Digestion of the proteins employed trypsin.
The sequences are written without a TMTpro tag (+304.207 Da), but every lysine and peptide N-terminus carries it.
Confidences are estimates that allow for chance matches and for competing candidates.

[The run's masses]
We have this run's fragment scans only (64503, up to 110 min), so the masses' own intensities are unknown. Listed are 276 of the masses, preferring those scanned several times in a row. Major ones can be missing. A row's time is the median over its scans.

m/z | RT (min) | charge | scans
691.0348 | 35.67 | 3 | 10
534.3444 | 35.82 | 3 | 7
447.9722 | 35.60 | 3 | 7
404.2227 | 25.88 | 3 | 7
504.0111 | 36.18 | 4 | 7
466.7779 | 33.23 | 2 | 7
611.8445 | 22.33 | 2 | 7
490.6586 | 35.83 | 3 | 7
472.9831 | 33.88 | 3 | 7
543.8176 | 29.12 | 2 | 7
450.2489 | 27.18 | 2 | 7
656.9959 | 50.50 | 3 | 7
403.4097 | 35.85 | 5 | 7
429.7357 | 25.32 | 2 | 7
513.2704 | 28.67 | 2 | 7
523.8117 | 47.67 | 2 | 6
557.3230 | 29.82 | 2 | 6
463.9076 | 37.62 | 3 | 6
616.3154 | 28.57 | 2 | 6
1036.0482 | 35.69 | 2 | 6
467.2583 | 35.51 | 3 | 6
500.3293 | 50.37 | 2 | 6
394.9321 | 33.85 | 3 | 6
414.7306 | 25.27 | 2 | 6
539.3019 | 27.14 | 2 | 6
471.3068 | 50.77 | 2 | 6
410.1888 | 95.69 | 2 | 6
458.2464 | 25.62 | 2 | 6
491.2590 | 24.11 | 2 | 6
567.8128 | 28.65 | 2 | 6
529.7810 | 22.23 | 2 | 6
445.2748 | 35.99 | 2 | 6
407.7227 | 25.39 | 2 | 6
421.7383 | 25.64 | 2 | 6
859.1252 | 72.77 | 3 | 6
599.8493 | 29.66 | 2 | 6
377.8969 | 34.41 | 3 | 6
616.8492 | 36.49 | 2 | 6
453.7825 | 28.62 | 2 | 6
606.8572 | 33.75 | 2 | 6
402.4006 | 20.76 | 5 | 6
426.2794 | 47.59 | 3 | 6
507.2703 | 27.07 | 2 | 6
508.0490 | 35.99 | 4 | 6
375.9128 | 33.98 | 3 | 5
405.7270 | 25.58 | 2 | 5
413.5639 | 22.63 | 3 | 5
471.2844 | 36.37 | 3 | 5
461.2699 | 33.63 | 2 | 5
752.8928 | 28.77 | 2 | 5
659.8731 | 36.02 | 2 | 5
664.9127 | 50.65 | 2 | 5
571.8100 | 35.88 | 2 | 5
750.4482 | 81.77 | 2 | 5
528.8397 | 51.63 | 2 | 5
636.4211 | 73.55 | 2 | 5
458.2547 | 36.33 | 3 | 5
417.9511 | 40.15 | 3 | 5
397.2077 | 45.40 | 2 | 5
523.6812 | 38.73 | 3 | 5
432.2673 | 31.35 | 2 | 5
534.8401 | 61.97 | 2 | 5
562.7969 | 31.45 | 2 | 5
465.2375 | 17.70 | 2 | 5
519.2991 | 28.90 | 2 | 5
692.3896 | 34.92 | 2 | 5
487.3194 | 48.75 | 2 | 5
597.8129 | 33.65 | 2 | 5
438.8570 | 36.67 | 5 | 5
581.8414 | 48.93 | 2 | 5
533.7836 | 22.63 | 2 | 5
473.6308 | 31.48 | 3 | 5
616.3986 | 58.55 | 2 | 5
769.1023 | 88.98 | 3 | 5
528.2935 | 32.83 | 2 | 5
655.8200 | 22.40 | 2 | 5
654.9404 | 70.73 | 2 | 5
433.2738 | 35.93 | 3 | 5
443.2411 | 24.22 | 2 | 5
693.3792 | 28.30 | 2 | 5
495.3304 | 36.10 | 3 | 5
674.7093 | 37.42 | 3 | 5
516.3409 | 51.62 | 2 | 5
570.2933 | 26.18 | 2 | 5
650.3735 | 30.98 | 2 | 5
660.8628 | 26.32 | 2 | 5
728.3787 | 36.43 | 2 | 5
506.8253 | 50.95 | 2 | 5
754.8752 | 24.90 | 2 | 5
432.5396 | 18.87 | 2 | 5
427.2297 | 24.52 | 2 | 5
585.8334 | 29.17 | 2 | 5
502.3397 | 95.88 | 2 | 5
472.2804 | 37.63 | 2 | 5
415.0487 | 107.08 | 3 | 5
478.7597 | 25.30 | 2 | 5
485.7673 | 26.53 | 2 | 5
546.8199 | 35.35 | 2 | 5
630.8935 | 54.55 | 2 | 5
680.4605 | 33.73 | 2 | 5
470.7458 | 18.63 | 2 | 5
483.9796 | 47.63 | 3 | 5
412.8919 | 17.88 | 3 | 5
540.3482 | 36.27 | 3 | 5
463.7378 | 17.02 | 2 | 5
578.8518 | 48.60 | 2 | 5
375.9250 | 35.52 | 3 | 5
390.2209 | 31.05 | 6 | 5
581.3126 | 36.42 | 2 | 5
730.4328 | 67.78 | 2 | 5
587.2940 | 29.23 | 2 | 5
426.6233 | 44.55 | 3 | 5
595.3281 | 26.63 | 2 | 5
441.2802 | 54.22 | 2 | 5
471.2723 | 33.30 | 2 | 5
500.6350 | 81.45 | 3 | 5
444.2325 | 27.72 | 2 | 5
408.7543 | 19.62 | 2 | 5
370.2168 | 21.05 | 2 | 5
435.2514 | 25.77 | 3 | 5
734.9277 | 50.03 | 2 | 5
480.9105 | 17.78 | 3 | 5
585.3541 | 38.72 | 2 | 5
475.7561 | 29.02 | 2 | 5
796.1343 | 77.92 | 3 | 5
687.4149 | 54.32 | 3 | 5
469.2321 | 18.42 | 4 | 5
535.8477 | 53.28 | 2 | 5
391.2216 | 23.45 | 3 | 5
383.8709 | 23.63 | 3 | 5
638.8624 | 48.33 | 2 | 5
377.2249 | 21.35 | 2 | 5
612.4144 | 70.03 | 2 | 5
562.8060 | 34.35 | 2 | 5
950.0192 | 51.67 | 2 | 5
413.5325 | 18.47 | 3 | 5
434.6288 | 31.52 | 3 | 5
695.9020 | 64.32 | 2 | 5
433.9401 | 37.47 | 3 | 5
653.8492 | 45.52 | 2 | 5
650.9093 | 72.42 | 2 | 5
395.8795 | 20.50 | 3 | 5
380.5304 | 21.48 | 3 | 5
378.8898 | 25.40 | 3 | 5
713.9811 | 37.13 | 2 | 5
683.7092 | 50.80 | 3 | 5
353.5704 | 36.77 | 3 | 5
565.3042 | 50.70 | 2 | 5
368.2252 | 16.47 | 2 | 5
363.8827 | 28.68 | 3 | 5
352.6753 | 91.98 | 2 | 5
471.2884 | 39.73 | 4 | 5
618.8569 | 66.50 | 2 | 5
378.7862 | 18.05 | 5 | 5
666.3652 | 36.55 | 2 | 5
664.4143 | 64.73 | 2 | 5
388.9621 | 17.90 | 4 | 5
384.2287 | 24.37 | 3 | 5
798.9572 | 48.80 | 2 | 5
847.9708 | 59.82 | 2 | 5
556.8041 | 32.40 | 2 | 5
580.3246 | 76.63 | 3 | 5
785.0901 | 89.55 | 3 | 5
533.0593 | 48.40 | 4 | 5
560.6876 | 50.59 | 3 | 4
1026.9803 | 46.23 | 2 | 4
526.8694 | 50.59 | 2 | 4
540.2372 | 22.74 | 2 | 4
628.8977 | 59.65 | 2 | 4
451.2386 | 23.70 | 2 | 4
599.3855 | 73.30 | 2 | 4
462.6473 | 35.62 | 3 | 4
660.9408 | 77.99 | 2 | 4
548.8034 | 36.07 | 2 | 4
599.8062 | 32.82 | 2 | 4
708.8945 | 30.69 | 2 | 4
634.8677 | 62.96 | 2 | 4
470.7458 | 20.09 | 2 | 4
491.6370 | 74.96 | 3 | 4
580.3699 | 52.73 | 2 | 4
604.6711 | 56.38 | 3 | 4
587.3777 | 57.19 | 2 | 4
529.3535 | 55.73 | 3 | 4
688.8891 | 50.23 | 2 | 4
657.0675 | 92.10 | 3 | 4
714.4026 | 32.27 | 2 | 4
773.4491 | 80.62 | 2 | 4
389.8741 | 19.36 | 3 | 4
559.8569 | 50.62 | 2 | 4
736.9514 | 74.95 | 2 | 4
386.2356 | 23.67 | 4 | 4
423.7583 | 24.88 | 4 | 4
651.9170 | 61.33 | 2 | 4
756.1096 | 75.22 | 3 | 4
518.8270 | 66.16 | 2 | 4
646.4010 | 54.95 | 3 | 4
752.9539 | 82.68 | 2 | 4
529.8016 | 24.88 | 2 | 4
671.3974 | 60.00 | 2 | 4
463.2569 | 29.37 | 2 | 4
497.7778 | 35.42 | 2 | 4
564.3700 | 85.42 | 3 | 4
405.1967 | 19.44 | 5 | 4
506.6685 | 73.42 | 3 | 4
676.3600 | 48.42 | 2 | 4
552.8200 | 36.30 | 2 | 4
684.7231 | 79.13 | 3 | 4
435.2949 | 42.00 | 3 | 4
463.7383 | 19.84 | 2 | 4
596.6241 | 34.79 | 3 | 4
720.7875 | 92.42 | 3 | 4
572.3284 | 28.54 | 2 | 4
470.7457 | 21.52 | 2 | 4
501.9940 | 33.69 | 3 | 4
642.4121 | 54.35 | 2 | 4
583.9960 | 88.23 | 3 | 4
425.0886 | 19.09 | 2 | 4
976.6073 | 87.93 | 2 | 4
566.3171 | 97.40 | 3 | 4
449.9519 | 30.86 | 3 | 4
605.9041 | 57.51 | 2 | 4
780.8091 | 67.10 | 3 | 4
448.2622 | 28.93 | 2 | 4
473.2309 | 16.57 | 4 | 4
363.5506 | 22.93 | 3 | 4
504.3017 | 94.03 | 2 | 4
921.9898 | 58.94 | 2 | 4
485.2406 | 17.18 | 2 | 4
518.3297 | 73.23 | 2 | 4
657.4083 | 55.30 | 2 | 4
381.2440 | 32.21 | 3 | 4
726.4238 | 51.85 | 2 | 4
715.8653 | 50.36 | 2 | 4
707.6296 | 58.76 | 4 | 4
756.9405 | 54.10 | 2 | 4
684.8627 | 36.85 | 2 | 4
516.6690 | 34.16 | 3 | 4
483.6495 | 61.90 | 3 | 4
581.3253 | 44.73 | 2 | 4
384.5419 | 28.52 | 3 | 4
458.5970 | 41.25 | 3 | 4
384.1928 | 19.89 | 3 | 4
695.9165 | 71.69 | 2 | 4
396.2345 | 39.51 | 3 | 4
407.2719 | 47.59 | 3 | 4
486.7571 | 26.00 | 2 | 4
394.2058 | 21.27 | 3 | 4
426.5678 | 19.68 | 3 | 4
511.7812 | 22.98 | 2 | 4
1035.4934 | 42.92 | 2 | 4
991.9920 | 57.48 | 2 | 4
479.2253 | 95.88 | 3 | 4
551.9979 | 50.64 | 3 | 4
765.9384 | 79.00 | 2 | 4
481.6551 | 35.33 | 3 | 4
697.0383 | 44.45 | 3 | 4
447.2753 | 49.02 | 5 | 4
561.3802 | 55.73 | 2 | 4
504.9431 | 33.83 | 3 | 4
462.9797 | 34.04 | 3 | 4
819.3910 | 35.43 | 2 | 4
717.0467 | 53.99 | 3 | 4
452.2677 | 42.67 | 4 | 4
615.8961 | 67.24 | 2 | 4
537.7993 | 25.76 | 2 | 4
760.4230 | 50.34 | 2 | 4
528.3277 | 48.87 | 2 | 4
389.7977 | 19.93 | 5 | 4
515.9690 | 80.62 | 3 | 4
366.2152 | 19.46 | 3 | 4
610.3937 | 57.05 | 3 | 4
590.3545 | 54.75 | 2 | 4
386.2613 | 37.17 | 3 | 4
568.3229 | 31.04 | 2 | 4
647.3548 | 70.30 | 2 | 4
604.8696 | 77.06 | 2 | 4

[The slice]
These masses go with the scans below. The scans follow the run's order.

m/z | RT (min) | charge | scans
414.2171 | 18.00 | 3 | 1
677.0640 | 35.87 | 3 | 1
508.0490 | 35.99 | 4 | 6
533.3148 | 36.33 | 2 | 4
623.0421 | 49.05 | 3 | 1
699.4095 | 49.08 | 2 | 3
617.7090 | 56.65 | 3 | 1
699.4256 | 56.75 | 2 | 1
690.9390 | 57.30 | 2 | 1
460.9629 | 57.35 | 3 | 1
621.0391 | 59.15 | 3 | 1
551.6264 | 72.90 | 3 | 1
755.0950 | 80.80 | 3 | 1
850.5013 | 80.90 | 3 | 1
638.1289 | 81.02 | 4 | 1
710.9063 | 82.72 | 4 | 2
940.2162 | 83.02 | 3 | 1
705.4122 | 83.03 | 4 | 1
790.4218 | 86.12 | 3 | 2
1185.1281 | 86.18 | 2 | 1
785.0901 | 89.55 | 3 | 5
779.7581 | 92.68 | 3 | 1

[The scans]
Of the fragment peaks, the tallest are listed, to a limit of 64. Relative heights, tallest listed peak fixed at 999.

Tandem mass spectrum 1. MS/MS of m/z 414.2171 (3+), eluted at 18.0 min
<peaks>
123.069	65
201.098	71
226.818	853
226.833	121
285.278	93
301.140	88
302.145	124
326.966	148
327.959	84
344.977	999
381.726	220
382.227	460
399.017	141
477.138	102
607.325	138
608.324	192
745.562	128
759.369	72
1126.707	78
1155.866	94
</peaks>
Putative peptide: unknown

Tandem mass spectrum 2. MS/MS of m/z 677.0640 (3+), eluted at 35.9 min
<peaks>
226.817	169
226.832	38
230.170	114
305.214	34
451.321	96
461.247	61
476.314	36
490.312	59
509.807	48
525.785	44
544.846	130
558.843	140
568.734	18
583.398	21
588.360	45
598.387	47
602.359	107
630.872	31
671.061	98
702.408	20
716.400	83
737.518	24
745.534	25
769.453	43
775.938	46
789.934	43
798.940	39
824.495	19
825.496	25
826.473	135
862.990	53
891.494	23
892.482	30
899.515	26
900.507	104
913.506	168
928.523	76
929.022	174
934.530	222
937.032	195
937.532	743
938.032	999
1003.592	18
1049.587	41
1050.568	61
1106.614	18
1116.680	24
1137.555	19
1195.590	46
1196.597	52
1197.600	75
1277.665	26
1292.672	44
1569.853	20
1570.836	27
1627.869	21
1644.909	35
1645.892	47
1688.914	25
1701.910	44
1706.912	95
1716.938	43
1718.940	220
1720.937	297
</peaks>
Putative peptide: KGGQHSGGNFK
Reliability: 0.99
Fragment assignments: y(1) (451.321), y(2) (598.387), y(4) (769.453), y(5) (826.473), y(6) (913.506), y(7) (1050.568), y(7)^2 (525.785), y(10) (1292.672), b(1) (737.518), b(4)^2 (490.312), b(5) (1116.680), b(5)^2 (558.843), b(6)^2 (602.359), b(7)^2 (630.872), b(9)^2 (716.400), b(10)^2 (789.934), precursor-H2O^3 (671.061), intact tag (305.214)

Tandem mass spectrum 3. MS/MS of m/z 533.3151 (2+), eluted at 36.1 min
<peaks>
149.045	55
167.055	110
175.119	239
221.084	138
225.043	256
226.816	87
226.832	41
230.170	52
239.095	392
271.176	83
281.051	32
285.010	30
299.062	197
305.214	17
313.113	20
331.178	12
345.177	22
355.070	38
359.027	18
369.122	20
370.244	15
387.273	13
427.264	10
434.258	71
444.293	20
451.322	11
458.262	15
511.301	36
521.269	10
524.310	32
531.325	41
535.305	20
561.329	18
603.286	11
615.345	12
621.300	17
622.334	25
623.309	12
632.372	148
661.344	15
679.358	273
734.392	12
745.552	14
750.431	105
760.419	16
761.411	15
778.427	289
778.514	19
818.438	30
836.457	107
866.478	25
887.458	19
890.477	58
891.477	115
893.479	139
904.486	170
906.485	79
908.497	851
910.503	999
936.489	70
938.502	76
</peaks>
Putative peptide: ETSGVIR
Reliability: 0.99
Fragment assignments: y(1) (175.119), y(3) (387.273), y(4) (444.293), y(5) (531.325), y(6) (632.372), b(1) (434.258), b(2) (535.305), b(3) (622.334), b(4) (679.358), b(5) (778.427), y(2)-NH3 (271.176), y(3)-NH3 (370.244), y(4)-NH3 (427.264), y(6)-NH3 (615.345), b(4)-H2O (661.344), b(5)-H2O (760.419), a(5) (750.431), precursor-H2O^2 (524.310), internal TSGV (345.177), intact tag (305.214)

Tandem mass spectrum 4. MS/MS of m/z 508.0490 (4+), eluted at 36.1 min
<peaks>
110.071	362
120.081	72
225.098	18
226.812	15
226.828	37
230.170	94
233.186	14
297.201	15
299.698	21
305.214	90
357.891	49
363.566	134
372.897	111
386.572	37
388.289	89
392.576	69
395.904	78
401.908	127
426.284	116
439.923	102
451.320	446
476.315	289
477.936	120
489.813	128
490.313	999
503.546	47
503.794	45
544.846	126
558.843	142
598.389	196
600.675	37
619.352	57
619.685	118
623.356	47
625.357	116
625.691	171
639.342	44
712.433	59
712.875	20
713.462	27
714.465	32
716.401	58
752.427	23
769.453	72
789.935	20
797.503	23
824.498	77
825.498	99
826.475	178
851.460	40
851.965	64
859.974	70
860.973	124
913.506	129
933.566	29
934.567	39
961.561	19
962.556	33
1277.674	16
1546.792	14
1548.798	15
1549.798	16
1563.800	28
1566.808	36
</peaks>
Same neutral mass as scan 2, in a different charge state and at about the same time. The peaks in common include scan 2's b(5)^2, b(9)^2, b(10)^2, y(1), y(2), y(4), y(5) and y(6).
Putative peptide: KGGQHSGGNFK
Reliability: 0.99
Fragment assignments: y(1) (451.320), y(2) (598.389), y(2)^2 (299.698), y(3) (712.433), y(4) (769.453), y(5) (826.475), y(6) (913.506), b(3)^2 (426.284), b(4)^2 (490.313), b(5)^2 (558.843), b(5)^3 (372.897), b(6)^3 (401.908), b(8)^3 (439.923), b(9)^2 (716.401), b(9)^3 (477.936), b(10)^2 (789.935), y(4)-NH3 (752.427), precursor-H2O^4 (503.546), precursor-NH3^4 (503.794), internal HS (225.098), immonium H (110.071), immonium F (120.081), intact tag (305.214)

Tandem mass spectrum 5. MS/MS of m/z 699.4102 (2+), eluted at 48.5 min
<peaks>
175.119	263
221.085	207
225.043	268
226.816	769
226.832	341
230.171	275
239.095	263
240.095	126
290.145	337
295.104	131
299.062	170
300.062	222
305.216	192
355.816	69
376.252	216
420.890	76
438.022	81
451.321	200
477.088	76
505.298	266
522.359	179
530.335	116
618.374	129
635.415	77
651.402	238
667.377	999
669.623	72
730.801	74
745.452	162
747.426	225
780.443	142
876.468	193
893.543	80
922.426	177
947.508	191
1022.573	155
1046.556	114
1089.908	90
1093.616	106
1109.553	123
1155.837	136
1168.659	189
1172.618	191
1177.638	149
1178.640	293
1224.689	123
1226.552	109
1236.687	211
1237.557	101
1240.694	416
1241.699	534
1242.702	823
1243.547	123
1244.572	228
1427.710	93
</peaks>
Putative peptide: AELEQ(deam)AK
Reliability: 0.99
Fragment assignments: y(1) (451.321), y(2) (522.359), y(3) (651.402), y(4) (780.443), y(5) (893.543), y(6) (1022.573), b(1) (376.252), b(2) (505.298), b(3) (618.374), b(4) (747.426), b(5) (876.468), b(6) (947.508), intact tag (305.216)

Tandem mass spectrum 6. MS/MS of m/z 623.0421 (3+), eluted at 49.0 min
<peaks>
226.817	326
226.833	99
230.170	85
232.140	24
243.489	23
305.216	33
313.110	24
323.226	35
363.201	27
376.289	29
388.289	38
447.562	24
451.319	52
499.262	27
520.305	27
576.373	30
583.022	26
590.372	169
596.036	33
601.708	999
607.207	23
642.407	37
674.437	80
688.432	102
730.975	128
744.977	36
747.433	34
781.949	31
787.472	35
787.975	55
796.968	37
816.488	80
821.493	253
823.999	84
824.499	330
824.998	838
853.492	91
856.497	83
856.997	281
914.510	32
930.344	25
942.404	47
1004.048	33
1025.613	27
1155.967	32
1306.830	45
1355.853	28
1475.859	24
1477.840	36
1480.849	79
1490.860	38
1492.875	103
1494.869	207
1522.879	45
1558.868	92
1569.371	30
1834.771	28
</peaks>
Putative peptide: NTLNKPVIM(ox)GR
Reliability: 0.90
Fragment assignments: y(2) (232.140), b(2) (520.305), b(4) (747.433), b(5)^2 (590.372), b(7)^2 (688.432), b(8)^2 (744.977), precursor-CH4SO^3 (601.708), intact tag (305.216)

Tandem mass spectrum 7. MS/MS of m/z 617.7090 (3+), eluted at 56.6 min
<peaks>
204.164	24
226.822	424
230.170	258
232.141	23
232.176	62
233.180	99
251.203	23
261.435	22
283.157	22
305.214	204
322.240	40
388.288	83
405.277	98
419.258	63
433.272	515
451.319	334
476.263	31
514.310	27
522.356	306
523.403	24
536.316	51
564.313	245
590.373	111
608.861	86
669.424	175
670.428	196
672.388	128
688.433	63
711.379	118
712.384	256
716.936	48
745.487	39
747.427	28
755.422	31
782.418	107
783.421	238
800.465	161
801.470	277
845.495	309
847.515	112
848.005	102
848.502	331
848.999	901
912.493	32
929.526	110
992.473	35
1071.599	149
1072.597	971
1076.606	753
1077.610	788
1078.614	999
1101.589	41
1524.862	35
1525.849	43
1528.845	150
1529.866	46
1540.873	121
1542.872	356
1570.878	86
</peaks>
Compared with scan 6, this peptide measures about 16.00 Da lighter. The peaks in common include scan 6's b(4), b(5)^2, b(7)^2 and y(2).
Putative peptide: NTLNKPVIMGR
Reliability: 0.90
Fragment assignments: y(2) (232.141), y(4) (476.263), y(6) (672.388), y(10)^2 (716.936), b(1) (419.258), b(4) (747.427), b(5)^2 (590.373), b(7)^2 (688.433), intact tag (305.214)

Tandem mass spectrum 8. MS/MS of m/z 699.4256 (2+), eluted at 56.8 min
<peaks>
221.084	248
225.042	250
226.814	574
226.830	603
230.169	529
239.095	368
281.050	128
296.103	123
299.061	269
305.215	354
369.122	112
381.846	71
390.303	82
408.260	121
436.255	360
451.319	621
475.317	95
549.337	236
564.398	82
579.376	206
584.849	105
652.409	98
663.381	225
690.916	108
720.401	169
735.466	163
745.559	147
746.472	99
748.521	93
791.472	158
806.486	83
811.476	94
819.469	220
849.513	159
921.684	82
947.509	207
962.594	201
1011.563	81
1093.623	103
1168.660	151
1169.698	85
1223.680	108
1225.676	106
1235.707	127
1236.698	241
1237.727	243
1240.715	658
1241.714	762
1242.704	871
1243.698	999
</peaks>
Putative peptide: MLNGVQK
Reliability: 0.99
Fragment assignments: y(1) (451.319), y(2) (579.376), y(4) (735.466), y(5) (849.513), y(6) (962.594), b(1) (436.255), b(2) (549.337), b(3) (663.381), b(4) (720.401), b(5) (819.469), a(1) (408.260), a(5) (791.472), precursor-NH3^2 (690.916), intact tag (305.215)

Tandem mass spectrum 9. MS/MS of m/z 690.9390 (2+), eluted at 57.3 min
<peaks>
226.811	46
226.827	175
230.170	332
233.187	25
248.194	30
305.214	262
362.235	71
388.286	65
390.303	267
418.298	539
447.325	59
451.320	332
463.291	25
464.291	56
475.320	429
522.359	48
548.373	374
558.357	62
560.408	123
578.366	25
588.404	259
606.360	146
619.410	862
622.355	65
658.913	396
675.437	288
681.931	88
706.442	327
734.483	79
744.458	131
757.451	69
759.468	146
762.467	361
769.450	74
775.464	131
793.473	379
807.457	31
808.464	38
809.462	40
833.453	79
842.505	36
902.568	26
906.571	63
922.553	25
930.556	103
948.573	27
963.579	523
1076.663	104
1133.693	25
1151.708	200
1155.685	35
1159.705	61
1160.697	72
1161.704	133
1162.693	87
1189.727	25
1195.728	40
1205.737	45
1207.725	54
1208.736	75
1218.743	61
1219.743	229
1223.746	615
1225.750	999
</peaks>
Putative peptide: IGLSSPAK
Reliability: 0.99
Fragment assignments: y(1) (451.320), y(2) (522.359), y(3) (619.410), y(4) (706.442), y(5) (793.473), y(7) (963.579), b(1) (418.298), b(2) (475.320), b(3) (588.404), b(4) (675.437), b(5) (762.467), b(7) (930.556), y(5)-H2O (775.464), b(5)-H2O (744.458), a(1) (390.303), a(2) (447.325), a(3) (560.408), a(7) (902.568), precursor-H2O^2 (681.931), intact tag (305.214)

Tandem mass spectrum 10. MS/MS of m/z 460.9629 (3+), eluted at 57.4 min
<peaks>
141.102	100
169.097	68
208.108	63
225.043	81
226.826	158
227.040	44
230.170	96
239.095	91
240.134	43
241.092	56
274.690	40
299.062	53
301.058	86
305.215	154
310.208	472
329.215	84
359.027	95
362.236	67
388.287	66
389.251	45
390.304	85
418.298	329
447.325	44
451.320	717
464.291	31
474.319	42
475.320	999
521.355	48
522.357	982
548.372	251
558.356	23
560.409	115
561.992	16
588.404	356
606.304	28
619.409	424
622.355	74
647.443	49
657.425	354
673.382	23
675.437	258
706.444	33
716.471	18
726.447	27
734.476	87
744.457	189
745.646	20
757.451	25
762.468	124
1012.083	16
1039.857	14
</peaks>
The same neutral mass as scan 9, in a different charge state and at about the same time. Shared peaks include that scan's b(2), b(3), b(4), b(5), y(1), y(2), y(3) and y(4).
Putative peptide: IGLSSPAK
Reliability: 0.99
Fragment assignments: y(1) (451.320), y(2) (522.357), y(3) (619.409), y(3)^2 (310.208), y(4) (706.444), b(1) (418.298), b(2) (475.320), b(3) (588.404), b(4) (675.437), b(5) (762.468), b(4)-H2O (657.425), b(5)-H2O (744.457), a(1) (390.304), a(2) (447.325), a(3) (560.409), a(4) (647.443), a(5) (734.476), internal PA-CO (141.102), internal PA (169.097), intact tag (305.215)

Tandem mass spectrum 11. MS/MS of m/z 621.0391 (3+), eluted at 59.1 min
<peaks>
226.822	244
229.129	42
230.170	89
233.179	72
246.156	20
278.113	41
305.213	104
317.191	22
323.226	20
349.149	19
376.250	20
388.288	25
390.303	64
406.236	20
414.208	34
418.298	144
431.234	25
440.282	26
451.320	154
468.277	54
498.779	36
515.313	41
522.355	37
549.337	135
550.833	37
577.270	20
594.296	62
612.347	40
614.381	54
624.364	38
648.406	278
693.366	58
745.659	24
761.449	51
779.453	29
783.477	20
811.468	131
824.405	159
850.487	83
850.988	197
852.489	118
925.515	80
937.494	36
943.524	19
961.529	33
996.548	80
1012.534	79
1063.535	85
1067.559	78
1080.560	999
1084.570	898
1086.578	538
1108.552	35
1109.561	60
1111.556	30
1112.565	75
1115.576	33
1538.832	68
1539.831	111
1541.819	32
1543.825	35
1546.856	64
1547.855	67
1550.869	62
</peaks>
Putative peptide: YKEAFYK
Reliability: 0.90
Fragment assignments: y(1) (451.320), y(2) (614.381), y(3) (761.449), y(5) (961.529), b(1) (468.277), b(3)^2 (515.313), b(4)^2 (550.833), b(5)^2 (624.364), y(5)-H2O (943.524), a(1) (440.282), intact tag (305.213)
Probable second peptide in the scan: LMVYNAAR (2+, m/z 621.35): y(2) (246.156), y(3) (317.191), y(4) (431.234), b(2) (549.337), y(5) (594.296), b(3) (648.406), y(6) (693.366), b(4) (811.468), y(7) (824.405), b(5) (925.515), b(6) (996.548)

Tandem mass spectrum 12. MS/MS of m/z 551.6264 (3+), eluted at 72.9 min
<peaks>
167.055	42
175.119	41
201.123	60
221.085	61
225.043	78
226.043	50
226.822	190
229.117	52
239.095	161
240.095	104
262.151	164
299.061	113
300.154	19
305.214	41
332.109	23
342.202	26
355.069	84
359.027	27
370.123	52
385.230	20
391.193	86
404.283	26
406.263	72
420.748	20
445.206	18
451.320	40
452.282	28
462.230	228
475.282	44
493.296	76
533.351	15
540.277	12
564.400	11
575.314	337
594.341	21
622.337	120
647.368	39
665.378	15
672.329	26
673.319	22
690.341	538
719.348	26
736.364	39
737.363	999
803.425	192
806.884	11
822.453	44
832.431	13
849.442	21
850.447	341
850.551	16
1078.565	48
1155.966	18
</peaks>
Putative peptide: TSEDLLDLAESR
Reliability: 0.99
Fragment assignments: y(1) (175.119), y(2) (262.151), y(3) (391.193), y(4) (462.230), y(5) (575.314), y(6) (690.341), y(7) (803.425), b(1) (406.263), b(2) (493.296), b(3) (622.337), b(4) (737.363), b(5) (850.447), b(7) (1078.565), y(4)-NH3 (445.206), y(6)-H2O (672.329), y(6)-NH3 (673.319), b(2)-H2O (475.282), b(4)-H2O (719.348), b(5)-H2O (832.431), a(3) (594.341), a(5) (822.453), internal DL-CO (201.123), internal DL (229.117), internal DLA (300.154), internal SED (332.109), internal DLL (342.202), intact tag (305.214)

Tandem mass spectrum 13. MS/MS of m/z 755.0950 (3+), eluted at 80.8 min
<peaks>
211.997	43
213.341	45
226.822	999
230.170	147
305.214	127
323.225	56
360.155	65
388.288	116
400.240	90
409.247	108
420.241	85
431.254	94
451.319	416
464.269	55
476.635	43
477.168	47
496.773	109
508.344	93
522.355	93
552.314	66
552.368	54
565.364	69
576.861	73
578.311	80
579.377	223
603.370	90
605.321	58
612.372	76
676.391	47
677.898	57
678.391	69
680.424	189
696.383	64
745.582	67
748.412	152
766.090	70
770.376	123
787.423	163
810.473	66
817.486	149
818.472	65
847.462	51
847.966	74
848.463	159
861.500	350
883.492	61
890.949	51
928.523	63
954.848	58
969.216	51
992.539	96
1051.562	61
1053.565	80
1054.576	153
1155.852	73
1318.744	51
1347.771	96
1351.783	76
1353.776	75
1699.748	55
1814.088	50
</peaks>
Putative peptide: SDALGLMQVVQHTAGK
Reliability: 0.99
Fragment assignments: y(1) (451.319), y(2) (508.344), y(3) (579.377), y(4) (680.424), y(5) (817.486), y(5)^2 (409.247), b(3) (578.311), b(5) (748.412), b(6) (861.500), b(7) (992.539), b(10) (1318.744), y(5)-H2O^2 (400.240), y(6)-NH3 (928.523), y(6)-H2O^2 (464.269), intact tag (305.214)

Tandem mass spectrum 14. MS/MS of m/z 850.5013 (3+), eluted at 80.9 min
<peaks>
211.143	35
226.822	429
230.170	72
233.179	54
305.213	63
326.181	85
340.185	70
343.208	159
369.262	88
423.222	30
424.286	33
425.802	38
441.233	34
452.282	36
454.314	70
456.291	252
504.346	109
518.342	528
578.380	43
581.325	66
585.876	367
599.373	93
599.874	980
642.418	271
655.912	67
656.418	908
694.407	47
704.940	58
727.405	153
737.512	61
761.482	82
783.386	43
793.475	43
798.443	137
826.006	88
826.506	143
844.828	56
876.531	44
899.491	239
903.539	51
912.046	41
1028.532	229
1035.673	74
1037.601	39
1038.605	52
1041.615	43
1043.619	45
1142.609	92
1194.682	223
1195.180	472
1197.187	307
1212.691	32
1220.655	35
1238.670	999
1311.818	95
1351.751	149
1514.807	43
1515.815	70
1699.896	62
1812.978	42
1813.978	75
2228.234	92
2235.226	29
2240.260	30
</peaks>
Putative peptide: KLGQYLPLETAAAEIPAR
Reliability: 0.99
Fragment assignments: y(3) (343.208), y(4) (456.291), y(7) (727.405), y(8) (798.443), y(9) (899.491), y(10) (1028.532), y(12) (1238.670), y(13) (1351.751), y(14) (1514.807), y(16) (1699.896), y(17) (1812.978), b(1) (737.512), b(1)^2 (369.262), b(2)^2 (425.802), b(3)^2 (454.314), b(4) (1035.673), b(4)^2 (518.342), b(5)^2 (599.874), b(6) (1311.818), b(6)^2 (656.418), b(7)^2 (704.940), b(8)^2 (761.482), b(9)^2 (826.006), b(10)^2 (876.531), b(11)^2 (912.046), y(3)-NH3 (326.181), y(12)-H2O (1220.655), b(11)-NH3^2 (903.539), b(14)-H2O^2 (1038.605), precursor-NH3^3 (844.828), internal LP (211.143), internal PLE (340.185), internal PLET (441.233), intact tag (305.213), b(9)^2 13C (826.506), y(14) 13C (1515.815), y(17) 13C (1813.978)

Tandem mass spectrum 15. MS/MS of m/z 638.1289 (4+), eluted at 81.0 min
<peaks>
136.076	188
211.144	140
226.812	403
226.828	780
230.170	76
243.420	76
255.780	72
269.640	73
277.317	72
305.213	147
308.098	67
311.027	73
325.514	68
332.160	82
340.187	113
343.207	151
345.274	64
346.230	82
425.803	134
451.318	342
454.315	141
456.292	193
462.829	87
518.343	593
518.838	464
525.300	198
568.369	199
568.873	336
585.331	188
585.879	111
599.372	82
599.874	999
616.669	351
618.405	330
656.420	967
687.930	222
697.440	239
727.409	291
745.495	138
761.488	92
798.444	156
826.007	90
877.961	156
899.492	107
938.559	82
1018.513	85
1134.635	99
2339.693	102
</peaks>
The same neutral mass as scan 14, at another charge and at about the same time. The peaks in common include scan 14's b(6)^2, b(8)^2, b(9)^2, y(3), y(4), y(7), y(8) and y(9).
Putative peptide: KLGQYLPLETAAAEIPAR
Reliability: 0.99
Fragment assignments: y(3) (343.207), y(4) (456.292), y(5) (585.331), y(7) (727.409), y(8) (798.444), y(9) (899.492), b(2)^2 (425.803), b(3)^2 (454.315), b(4)^2 (518.343), b(5)^2 (599.874), b(6)^2 (656.420), b(8)^2 (761.488), b(9)^2 (826.007), b(12)-H2O^2 (938.559), internal LP (211.144), internal PLE (340.187), immonium Y (136.076), intact tag (305.213)

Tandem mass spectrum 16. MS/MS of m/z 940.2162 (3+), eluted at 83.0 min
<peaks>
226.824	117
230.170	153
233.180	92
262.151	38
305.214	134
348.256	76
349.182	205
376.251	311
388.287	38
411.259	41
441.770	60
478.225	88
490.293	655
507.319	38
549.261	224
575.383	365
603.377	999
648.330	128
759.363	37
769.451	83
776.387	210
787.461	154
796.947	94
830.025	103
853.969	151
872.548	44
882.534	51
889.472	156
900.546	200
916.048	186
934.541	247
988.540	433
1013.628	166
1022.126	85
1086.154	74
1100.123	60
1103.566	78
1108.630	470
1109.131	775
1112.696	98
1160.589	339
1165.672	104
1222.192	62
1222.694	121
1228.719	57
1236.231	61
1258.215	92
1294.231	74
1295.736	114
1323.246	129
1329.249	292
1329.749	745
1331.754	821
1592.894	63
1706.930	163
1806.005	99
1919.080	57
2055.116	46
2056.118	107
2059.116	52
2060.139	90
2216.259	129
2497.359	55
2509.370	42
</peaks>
Putative peptide: ANIPSILVNKGDVIQVAESSR
Reliability: 0.99
Fragment assignments: y(2) (262.151), y(3) (349.182), y(4) (478.225), y(5) (549.261), y(6) (648.330), y(7) (776.387), y(8) (889.472), y(9) (988.540), y(10) (1103.566), y(11) (1160.589), y(12) (1592.894), y(12)^2 (796.947), y(13) (1706.930), y(13)^2 (853.969), y(14) (1806.005), y(15) (1919.080), y(18) (2216.259), y(18)^2 (1108.630), y(20)^2 (1222.192), b(1) (376.251), b(2) (490.293), b(3) (603.377), b(5) (787.461), b(6) (900.546), b(7) (1013.628), b(8) (1112.696), b(10)^2 (830.025), b(12)^2 (916.048), b(14)^2 (1022.126), b(15)^2 (1086.154), y(7)-NH3 (759.363), y(18)-NH3^2 (1100.123), b(5)-H2O (769.451), b(6)-H2O (882.534), a(1) (348.256), a(3) (575.383), a(6) (872.548), precursor-NH3^3 (934.541), internal IPSI (411.259), intact tag (305.214), y(18)^2 13C (1109.131), y(20)^2 13C (1222.694)

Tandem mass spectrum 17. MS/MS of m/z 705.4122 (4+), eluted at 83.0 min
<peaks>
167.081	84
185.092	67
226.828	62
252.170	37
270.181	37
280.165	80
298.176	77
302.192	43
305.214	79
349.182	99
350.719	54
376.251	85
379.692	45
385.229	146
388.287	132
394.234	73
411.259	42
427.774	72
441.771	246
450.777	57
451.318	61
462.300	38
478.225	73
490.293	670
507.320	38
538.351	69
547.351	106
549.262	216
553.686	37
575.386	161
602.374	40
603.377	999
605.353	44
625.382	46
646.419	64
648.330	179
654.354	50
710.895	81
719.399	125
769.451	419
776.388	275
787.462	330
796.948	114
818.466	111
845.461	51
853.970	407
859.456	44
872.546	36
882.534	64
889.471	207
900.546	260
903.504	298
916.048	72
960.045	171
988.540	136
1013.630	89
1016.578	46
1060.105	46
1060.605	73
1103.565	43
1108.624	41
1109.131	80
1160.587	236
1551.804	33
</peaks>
Same neutral mass as scan 16, at another charge and at about the same time. Recurring here: that scan's y(7), y(8), y(9), y(10), y(11), y(12)^2, y(13)^2 and y(18)^2.
Putative peptide: ANIPSILVNKGDVIQVAESSR
Reliability: 0.99
Fragment assignments: y(3) (349.182), y(4) (478.225), y(5) (549.262), y(6) (648.330), y(7) (776.388), y(8) (889.471), y(9) (988.540), y(10) (1103.565), y(11) (1160.587), y(12)^2 (796.948), y(13)^2 (853.970), y(14)^2 (903.504), y(15)^2 (960.045), y(17)^2 (1060.105), y(18)^2 (1108.624), b(1) (376.251), b(2) (490.293), b(3) (603.377), b(5) (787.462), b(6) (900.546), b(7) (1013.630), b(12)^2 (916.048), y(7)-H2O^2 (379.692), y(13)-NH3^2 (845.461), b(5)-H2O (769.451), b(6)-H2O (882.534), a(2) (462.300), a(3) (575.386), a(6) (872.546), internal PS-H2O (167.081), internal PS (185.092), internal IPS-H2O (280.165), internal IPS (298.176), internal IPSI (411.259), internal NK (547.351), internal KGD (605.353), internal VNK (646.419), internal NKGD (719.399), intact tag (305.214), y(17)^2 13C (1060.605), y(18)^2 13C (1109.131)

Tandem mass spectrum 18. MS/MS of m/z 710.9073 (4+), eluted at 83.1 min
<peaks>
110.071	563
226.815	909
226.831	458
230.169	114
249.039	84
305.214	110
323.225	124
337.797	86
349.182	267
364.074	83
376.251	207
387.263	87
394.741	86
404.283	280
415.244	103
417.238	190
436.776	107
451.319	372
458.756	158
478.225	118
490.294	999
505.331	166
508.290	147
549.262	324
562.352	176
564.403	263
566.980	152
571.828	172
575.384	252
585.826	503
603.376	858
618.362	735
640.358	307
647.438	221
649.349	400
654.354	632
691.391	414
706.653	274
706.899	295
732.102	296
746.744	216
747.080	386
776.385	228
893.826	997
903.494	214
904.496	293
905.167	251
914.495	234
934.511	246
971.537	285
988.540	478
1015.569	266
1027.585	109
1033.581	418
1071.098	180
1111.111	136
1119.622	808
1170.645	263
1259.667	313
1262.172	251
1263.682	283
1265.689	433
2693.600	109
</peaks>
Compared with scan 16, the neutral mass is about 21.97 Da heavier. Shared peaks include scan 16's b(1), b(2), b(3), y(3), y(4), y(5), y(7) and y(9). Moved by the same mass, divided by the ion's charge: scan 16's y(18)^2 to 1119.622.
Putative peptide: ANIPSILVNKGDVIQVAESSR + a sodium ion in place of a proton (+21.982 Da) (site open)
Reliability: 0.90
Fragment assignments: y(3) (349.182), y(4) (478.225), y(5) (549.262), y(7) (776.385), y(9) (988.540), y(14)^2 (914.495), y(16)^2 (1027.585), y(17)^2 (1071.098), y(18)^2 (1119.622), y(18)^3 (746.744), b(1) (376.251), b(2) (490.294), b(3) (603.376), y(18)-NH3^2 (1111.111), a(3) (575.384), precursor-NH3^4 (706.653), intact tag (305.214), precursor-NH3^4 13C (706.899), y(18)^3 13C (747.080)

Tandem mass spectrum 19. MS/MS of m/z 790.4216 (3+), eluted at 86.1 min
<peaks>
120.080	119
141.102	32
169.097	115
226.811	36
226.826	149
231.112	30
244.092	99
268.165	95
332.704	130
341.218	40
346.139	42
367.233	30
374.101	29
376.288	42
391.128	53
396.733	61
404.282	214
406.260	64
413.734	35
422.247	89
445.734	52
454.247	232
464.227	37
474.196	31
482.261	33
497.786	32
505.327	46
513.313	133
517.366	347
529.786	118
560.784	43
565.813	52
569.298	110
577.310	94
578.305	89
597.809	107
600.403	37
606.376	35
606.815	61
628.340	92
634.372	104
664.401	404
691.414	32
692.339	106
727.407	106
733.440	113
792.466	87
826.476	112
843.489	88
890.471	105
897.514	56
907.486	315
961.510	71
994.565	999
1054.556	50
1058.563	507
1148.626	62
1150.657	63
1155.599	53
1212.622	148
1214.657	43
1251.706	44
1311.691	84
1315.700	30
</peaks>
Putative peptide: VLM(ox)QDFTGVPAVVDLAAM(ox)R
Reliability: 0.99
Fragment assignments: y(4) (464.227), y(5) (577.310), y(6) (692.339), y(8) (890.471), y(9) (961.510), y(10) (1058.563), y(10)^2 (529.786), y(12) (1214.657), y(13) (1315.700), b(1) (404.282), b(2) (517.366), b(3) (664.401), b(4) (792.466), b(5) (907.486), b(6) (1054.556), b(7) (1155.599), b(8) (1212.622), b(9) (1311.691), y(5)-CH4SO (513.313), y(6)-CH4SO (628.340), y(7)-CH4SO (727.407), y(8)-CH4SO (826.476), y(9)-CH4SO (897.514), y(10)-CH4SO (994.565), y(10)-CH4SO^2 (497.786), y(12)-CH4SO (1150.657), y(13)-CH4SO (1251.706), b(3)-CH4SO (600.403), b(5)-CH4SO (843.489), b(8)-CH4SO (1148.626), a(1) (376.288), internal PA-CO (141.102), internal PA (169.097), internal QD (244.092), internal VPA (268.165), internal VPAV (367.233), internal M(ox)QD (391.128), internal PAVVD (482.261), immonium F (120.080)

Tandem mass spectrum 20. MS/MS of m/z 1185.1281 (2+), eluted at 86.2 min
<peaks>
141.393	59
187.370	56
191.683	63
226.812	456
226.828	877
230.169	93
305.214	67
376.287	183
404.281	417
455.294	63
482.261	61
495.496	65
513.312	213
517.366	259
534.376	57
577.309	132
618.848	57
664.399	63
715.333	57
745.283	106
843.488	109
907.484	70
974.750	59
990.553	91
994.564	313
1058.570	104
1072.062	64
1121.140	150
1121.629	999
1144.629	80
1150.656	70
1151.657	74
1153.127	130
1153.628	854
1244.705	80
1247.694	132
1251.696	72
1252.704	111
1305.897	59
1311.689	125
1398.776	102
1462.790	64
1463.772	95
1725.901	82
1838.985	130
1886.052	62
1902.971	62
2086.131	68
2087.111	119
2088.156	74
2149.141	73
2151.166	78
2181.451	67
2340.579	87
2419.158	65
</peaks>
The same neutral mass as scan 19, in a different charge state and at about the same time. Shared peaks include that scan's b(1), b(2), b(3), b(5), b(9), y(5) and y(10).
Putative peptide: VLM(ox)QDFTGVPAVVDLAAM(ox)R
Reliability: 0.90
Fragment assignments: y(5) (577.309), y(10) (1058.570), b(1) (404.281), b(2) (517.366), b(3) (664.399), b(5) (907.484), b(9) (1311.689), y(5)-CH4SO (513.312), y(10)-CH4SO (994.564), y(12)-CH4SO (1150.656), y(13)-CH4SO (1251.696), y(14)-CH4SO (1398.776), b(5)-CH4SO (843.488), b(6)-CH4SO (990.553), b(9)-CH4SO (1247.694), a(1) (376.287), precursor-CH4SO^2 (1153.127), intact tag (305.214), y(12)-CH4SO 13C (1151.657)

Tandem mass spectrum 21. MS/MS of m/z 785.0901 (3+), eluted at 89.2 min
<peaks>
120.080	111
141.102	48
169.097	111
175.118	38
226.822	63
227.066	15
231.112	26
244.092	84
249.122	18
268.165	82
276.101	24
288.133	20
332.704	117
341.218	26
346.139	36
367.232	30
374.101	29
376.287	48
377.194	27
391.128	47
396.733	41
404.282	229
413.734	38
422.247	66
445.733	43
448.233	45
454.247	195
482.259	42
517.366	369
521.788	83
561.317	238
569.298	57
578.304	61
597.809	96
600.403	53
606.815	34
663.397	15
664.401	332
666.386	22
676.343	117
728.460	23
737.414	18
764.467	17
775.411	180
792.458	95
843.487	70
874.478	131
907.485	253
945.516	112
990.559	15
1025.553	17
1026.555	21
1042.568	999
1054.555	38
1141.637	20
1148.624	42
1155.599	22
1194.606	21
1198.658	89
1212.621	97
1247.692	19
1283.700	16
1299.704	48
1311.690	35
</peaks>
Against scan 20, the neutral mass is about 15.99 Da lighter. Shared peaks include that scan's b(1), b(2), b(3), b(5) and b(9). Shifted by that mass: that scan's y(5) to 561.317, y(10) to 1042.568.
Putative peptide: VLM(ox)QDFTGVPAVVDLAAMR
Reliability: 0.99
Fragment assignments: y(1) (175.118), y(3) (377.194), y(4) (448.233), y(5) (561.317), y(6) (676.343), y(7) (775.411), y(8) (874.478), y(9) (945.516), y(10) (1042.568), y(10)^2 (521.788), y(11) (1141.637), y(12) (1198.658), y(13) (1299.704), b(1) (404.282), b(2) (517.366), b(3) (664.401), b(4) (792.458), b(5) (907.485), b(6) (1054.555), b(7) (1155.599), b(8) (1212.621), b(9) (1311.690), b(3)-CH4SO (600.403), b(4)-CH4SO (728.460), b(5)-CH4SO (843.487), b(6)-CH4SO (990.559), b(8)-CH4SO (1148.624), b(8)-H2O (1194.606), b(9)-CH4SO (1247.692), a(1) (376.287), a(4) (764.467), a(6) (1026.555), a(9) (1283.700), internal PA-CO (141.102), internal PA (169.097), internal FT-H2O (231.112), internal QD (244.092), internal FT (249.122), internal VPA (268.165), internal M(ox)Q (276.101), internal VPAV (367.232), internal M(ox)QD (391.128), internal PAVVD (482.259), immonium F (120.080)

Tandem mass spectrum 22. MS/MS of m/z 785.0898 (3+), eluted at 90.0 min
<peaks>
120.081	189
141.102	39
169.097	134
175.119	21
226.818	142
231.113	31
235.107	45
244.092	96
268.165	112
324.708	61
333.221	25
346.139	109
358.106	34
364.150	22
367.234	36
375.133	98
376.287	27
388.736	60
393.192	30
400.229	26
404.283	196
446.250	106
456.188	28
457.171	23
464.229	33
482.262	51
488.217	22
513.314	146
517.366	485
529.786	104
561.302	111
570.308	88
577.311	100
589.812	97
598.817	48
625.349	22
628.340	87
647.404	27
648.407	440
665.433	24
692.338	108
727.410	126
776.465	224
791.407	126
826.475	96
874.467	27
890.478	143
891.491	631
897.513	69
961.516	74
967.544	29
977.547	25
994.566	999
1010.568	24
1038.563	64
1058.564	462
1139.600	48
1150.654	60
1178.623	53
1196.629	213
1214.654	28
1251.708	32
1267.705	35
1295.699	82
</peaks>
The same precursor as scan 21. A modification may sit on another residue here, which would move the fragments between the two sites. The peaks in common include scan 21's b(1), b(2) and y(1).
Putative peptide: VLMQDFTGVPAVVDLAAM(ox)R
Reliability: 0.99
Fragment assignments: y(1) (175.119), y(3) (393.192), y(4) (464.229), y(5) (577.311), y(6) (692.338), y(7) (791.407), y(8) (890.478), y(9) (961.516), y(10) (1058.564), y(10)^2 (529.786), y(12) (1214.654), b(1) (404.283), b(2) (517.366), b(3) (648.407), b(4) (776.465), b(5) (891.491), b(6) (1038.563), b(7) (1139.600), b(8) (1196.629), b(9) (1295.699), y(4)-CH4SO (400.229), y(5)-CH4SO (513.314), y(6)-CH4SO (628.340), y(7)-CH4SO (727.410), y(8)-CH4SO (826.475), y(9)-CH4SO (897.513), y(10)-CH4SO (994.566), y(12)-CH4SO (1150.654), y(13)-CH4SO (1251.708), b(5)-NH3 (874.467), b(8)-H2O (1178.623), a(1) (376.287), a(6) (1010.568), a(9) (1267.705), internal PA-CO (141.102), internal PA (169.097), internal QD (244.092), internal VPA (268.165), internal DFT-H2O (346.139), internal DFT (364.150), internal VPAV (367.234), internal MQD (375.133), internal PAVVD (482.262), internal LMQD (488.217), immonium F (120.081)

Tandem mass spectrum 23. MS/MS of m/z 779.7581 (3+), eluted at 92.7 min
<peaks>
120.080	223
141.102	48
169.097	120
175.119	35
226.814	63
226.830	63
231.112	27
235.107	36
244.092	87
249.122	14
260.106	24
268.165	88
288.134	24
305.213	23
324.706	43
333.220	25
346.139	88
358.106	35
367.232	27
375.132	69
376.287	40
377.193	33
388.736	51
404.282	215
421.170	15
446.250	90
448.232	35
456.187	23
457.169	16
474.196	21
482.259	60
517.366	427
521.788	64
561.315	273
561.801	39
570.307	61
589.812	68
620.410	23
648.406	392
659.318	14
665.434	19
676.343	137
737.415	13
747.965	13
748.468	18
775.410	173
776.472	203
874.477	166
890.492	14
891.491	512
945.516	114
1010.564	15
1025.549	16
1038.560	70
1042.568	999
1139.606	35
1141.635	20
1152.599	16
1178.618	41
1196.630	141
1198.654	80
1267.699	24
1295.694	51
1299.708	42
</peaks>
Relative to scan 22, this peptide measures about 16.00 Da lighter. Shared peaks include scan 22's b(2), b(3), b(5), b(6), b(7), b(8), b(9) and y(1). Shifted by that mass: that scan's y(3) to 377.193, y(4) to 448.232, y(5) to 561.315, y(6) to 676.343, y(7) to 775.410.
Putative peptide: VLMQDFTGVPAVVDLAAMR
Reliability: 0.99
Fragment assignments: y(1) (175.119), y(3) (377.193), y(4) (448.232), y(5) (561.315), y(6) (676.343), y(7) (775.410), y(8) (874.477), y(9) (945.516), y(10) (1042.568), y(10)^2 (521.788), y(11) (1141.635), y(12) (1198.654), y(13) (1299.708), b(1) (404.282), b(2) (517.366), b(3) (648.406), b(5) (891.491), b(6) (1038.560), b(7) (1139.606), b(8) (1196.630), b(9) (1295.694), y(6)-NH3 (659.318), y(10)-NH3 (1025.549), b(8)-H2O (1178.618), a(1) (376.287), a(3) (620.410), a(6) (1010.564), a(9) (1267.699), internal PA-CO (141.102), internal PA (169.097), internal FT-H2O (231.112), internal QD (244.092), internal FT (249.122), internal MQ (260.106), internal VPA (268.165), internal VPAV (367.232), internal MQD (375.132), internal DFTG (421.170), internal PAVVD (482.259), immonium F (120.080), intact tag (305.213)

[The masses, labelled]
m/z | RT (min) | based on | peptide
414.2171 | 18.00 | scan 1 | unknown
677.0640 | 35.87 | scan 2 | KGGQHSGGNFK
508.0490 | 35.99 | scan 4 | KGGQHSGGNFK
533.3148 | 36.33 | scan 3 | ETSGVIR
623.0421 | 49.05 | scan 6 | NTLNKPVIM(ox)GR
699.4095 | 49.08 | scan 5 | AELEQ(deam)AK
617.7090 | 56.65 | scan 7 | NTLNKPVIMGR
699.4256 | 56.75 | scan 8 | MLNGVQK
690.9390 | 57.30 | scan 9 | IGLSSPAK
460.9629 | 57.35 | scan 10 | IGLSSPAK
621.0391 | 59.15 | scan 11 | YKEAFYK
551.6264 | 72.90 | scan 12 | TSEDLLDLAESR
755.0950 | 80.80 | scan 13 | SDALGLMQVVQHTAGK
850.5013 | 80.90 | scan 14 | KLGQYLPLETAAAEIPAR
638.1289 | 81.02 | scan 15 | KLGQYLPLETAAAEIPAR
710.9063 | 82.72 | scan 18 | ANIPSILVNKGDVIQVAESSR and a sodium ion in place of a proton (+21.982 Da), position not fixed by the fragments
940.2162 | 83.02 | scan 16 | ANIPSILVNKGDVIQVAESSR
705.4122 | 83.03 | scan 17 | ANIPSILVNKGDVIQVAESSR
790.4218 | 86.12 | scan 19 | VLM(ox)QDFTGVPAVVDLAAM(ox)R
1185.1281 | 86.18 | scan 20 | VLM(ox)QDFTGVPAVVDLAAM(ox)R
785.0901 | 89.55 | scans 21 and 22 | VLM(ox)QDFTGVPAVVDLAAMR
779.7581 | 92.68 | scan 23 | VLMQDFTGVPAVVDLAAMR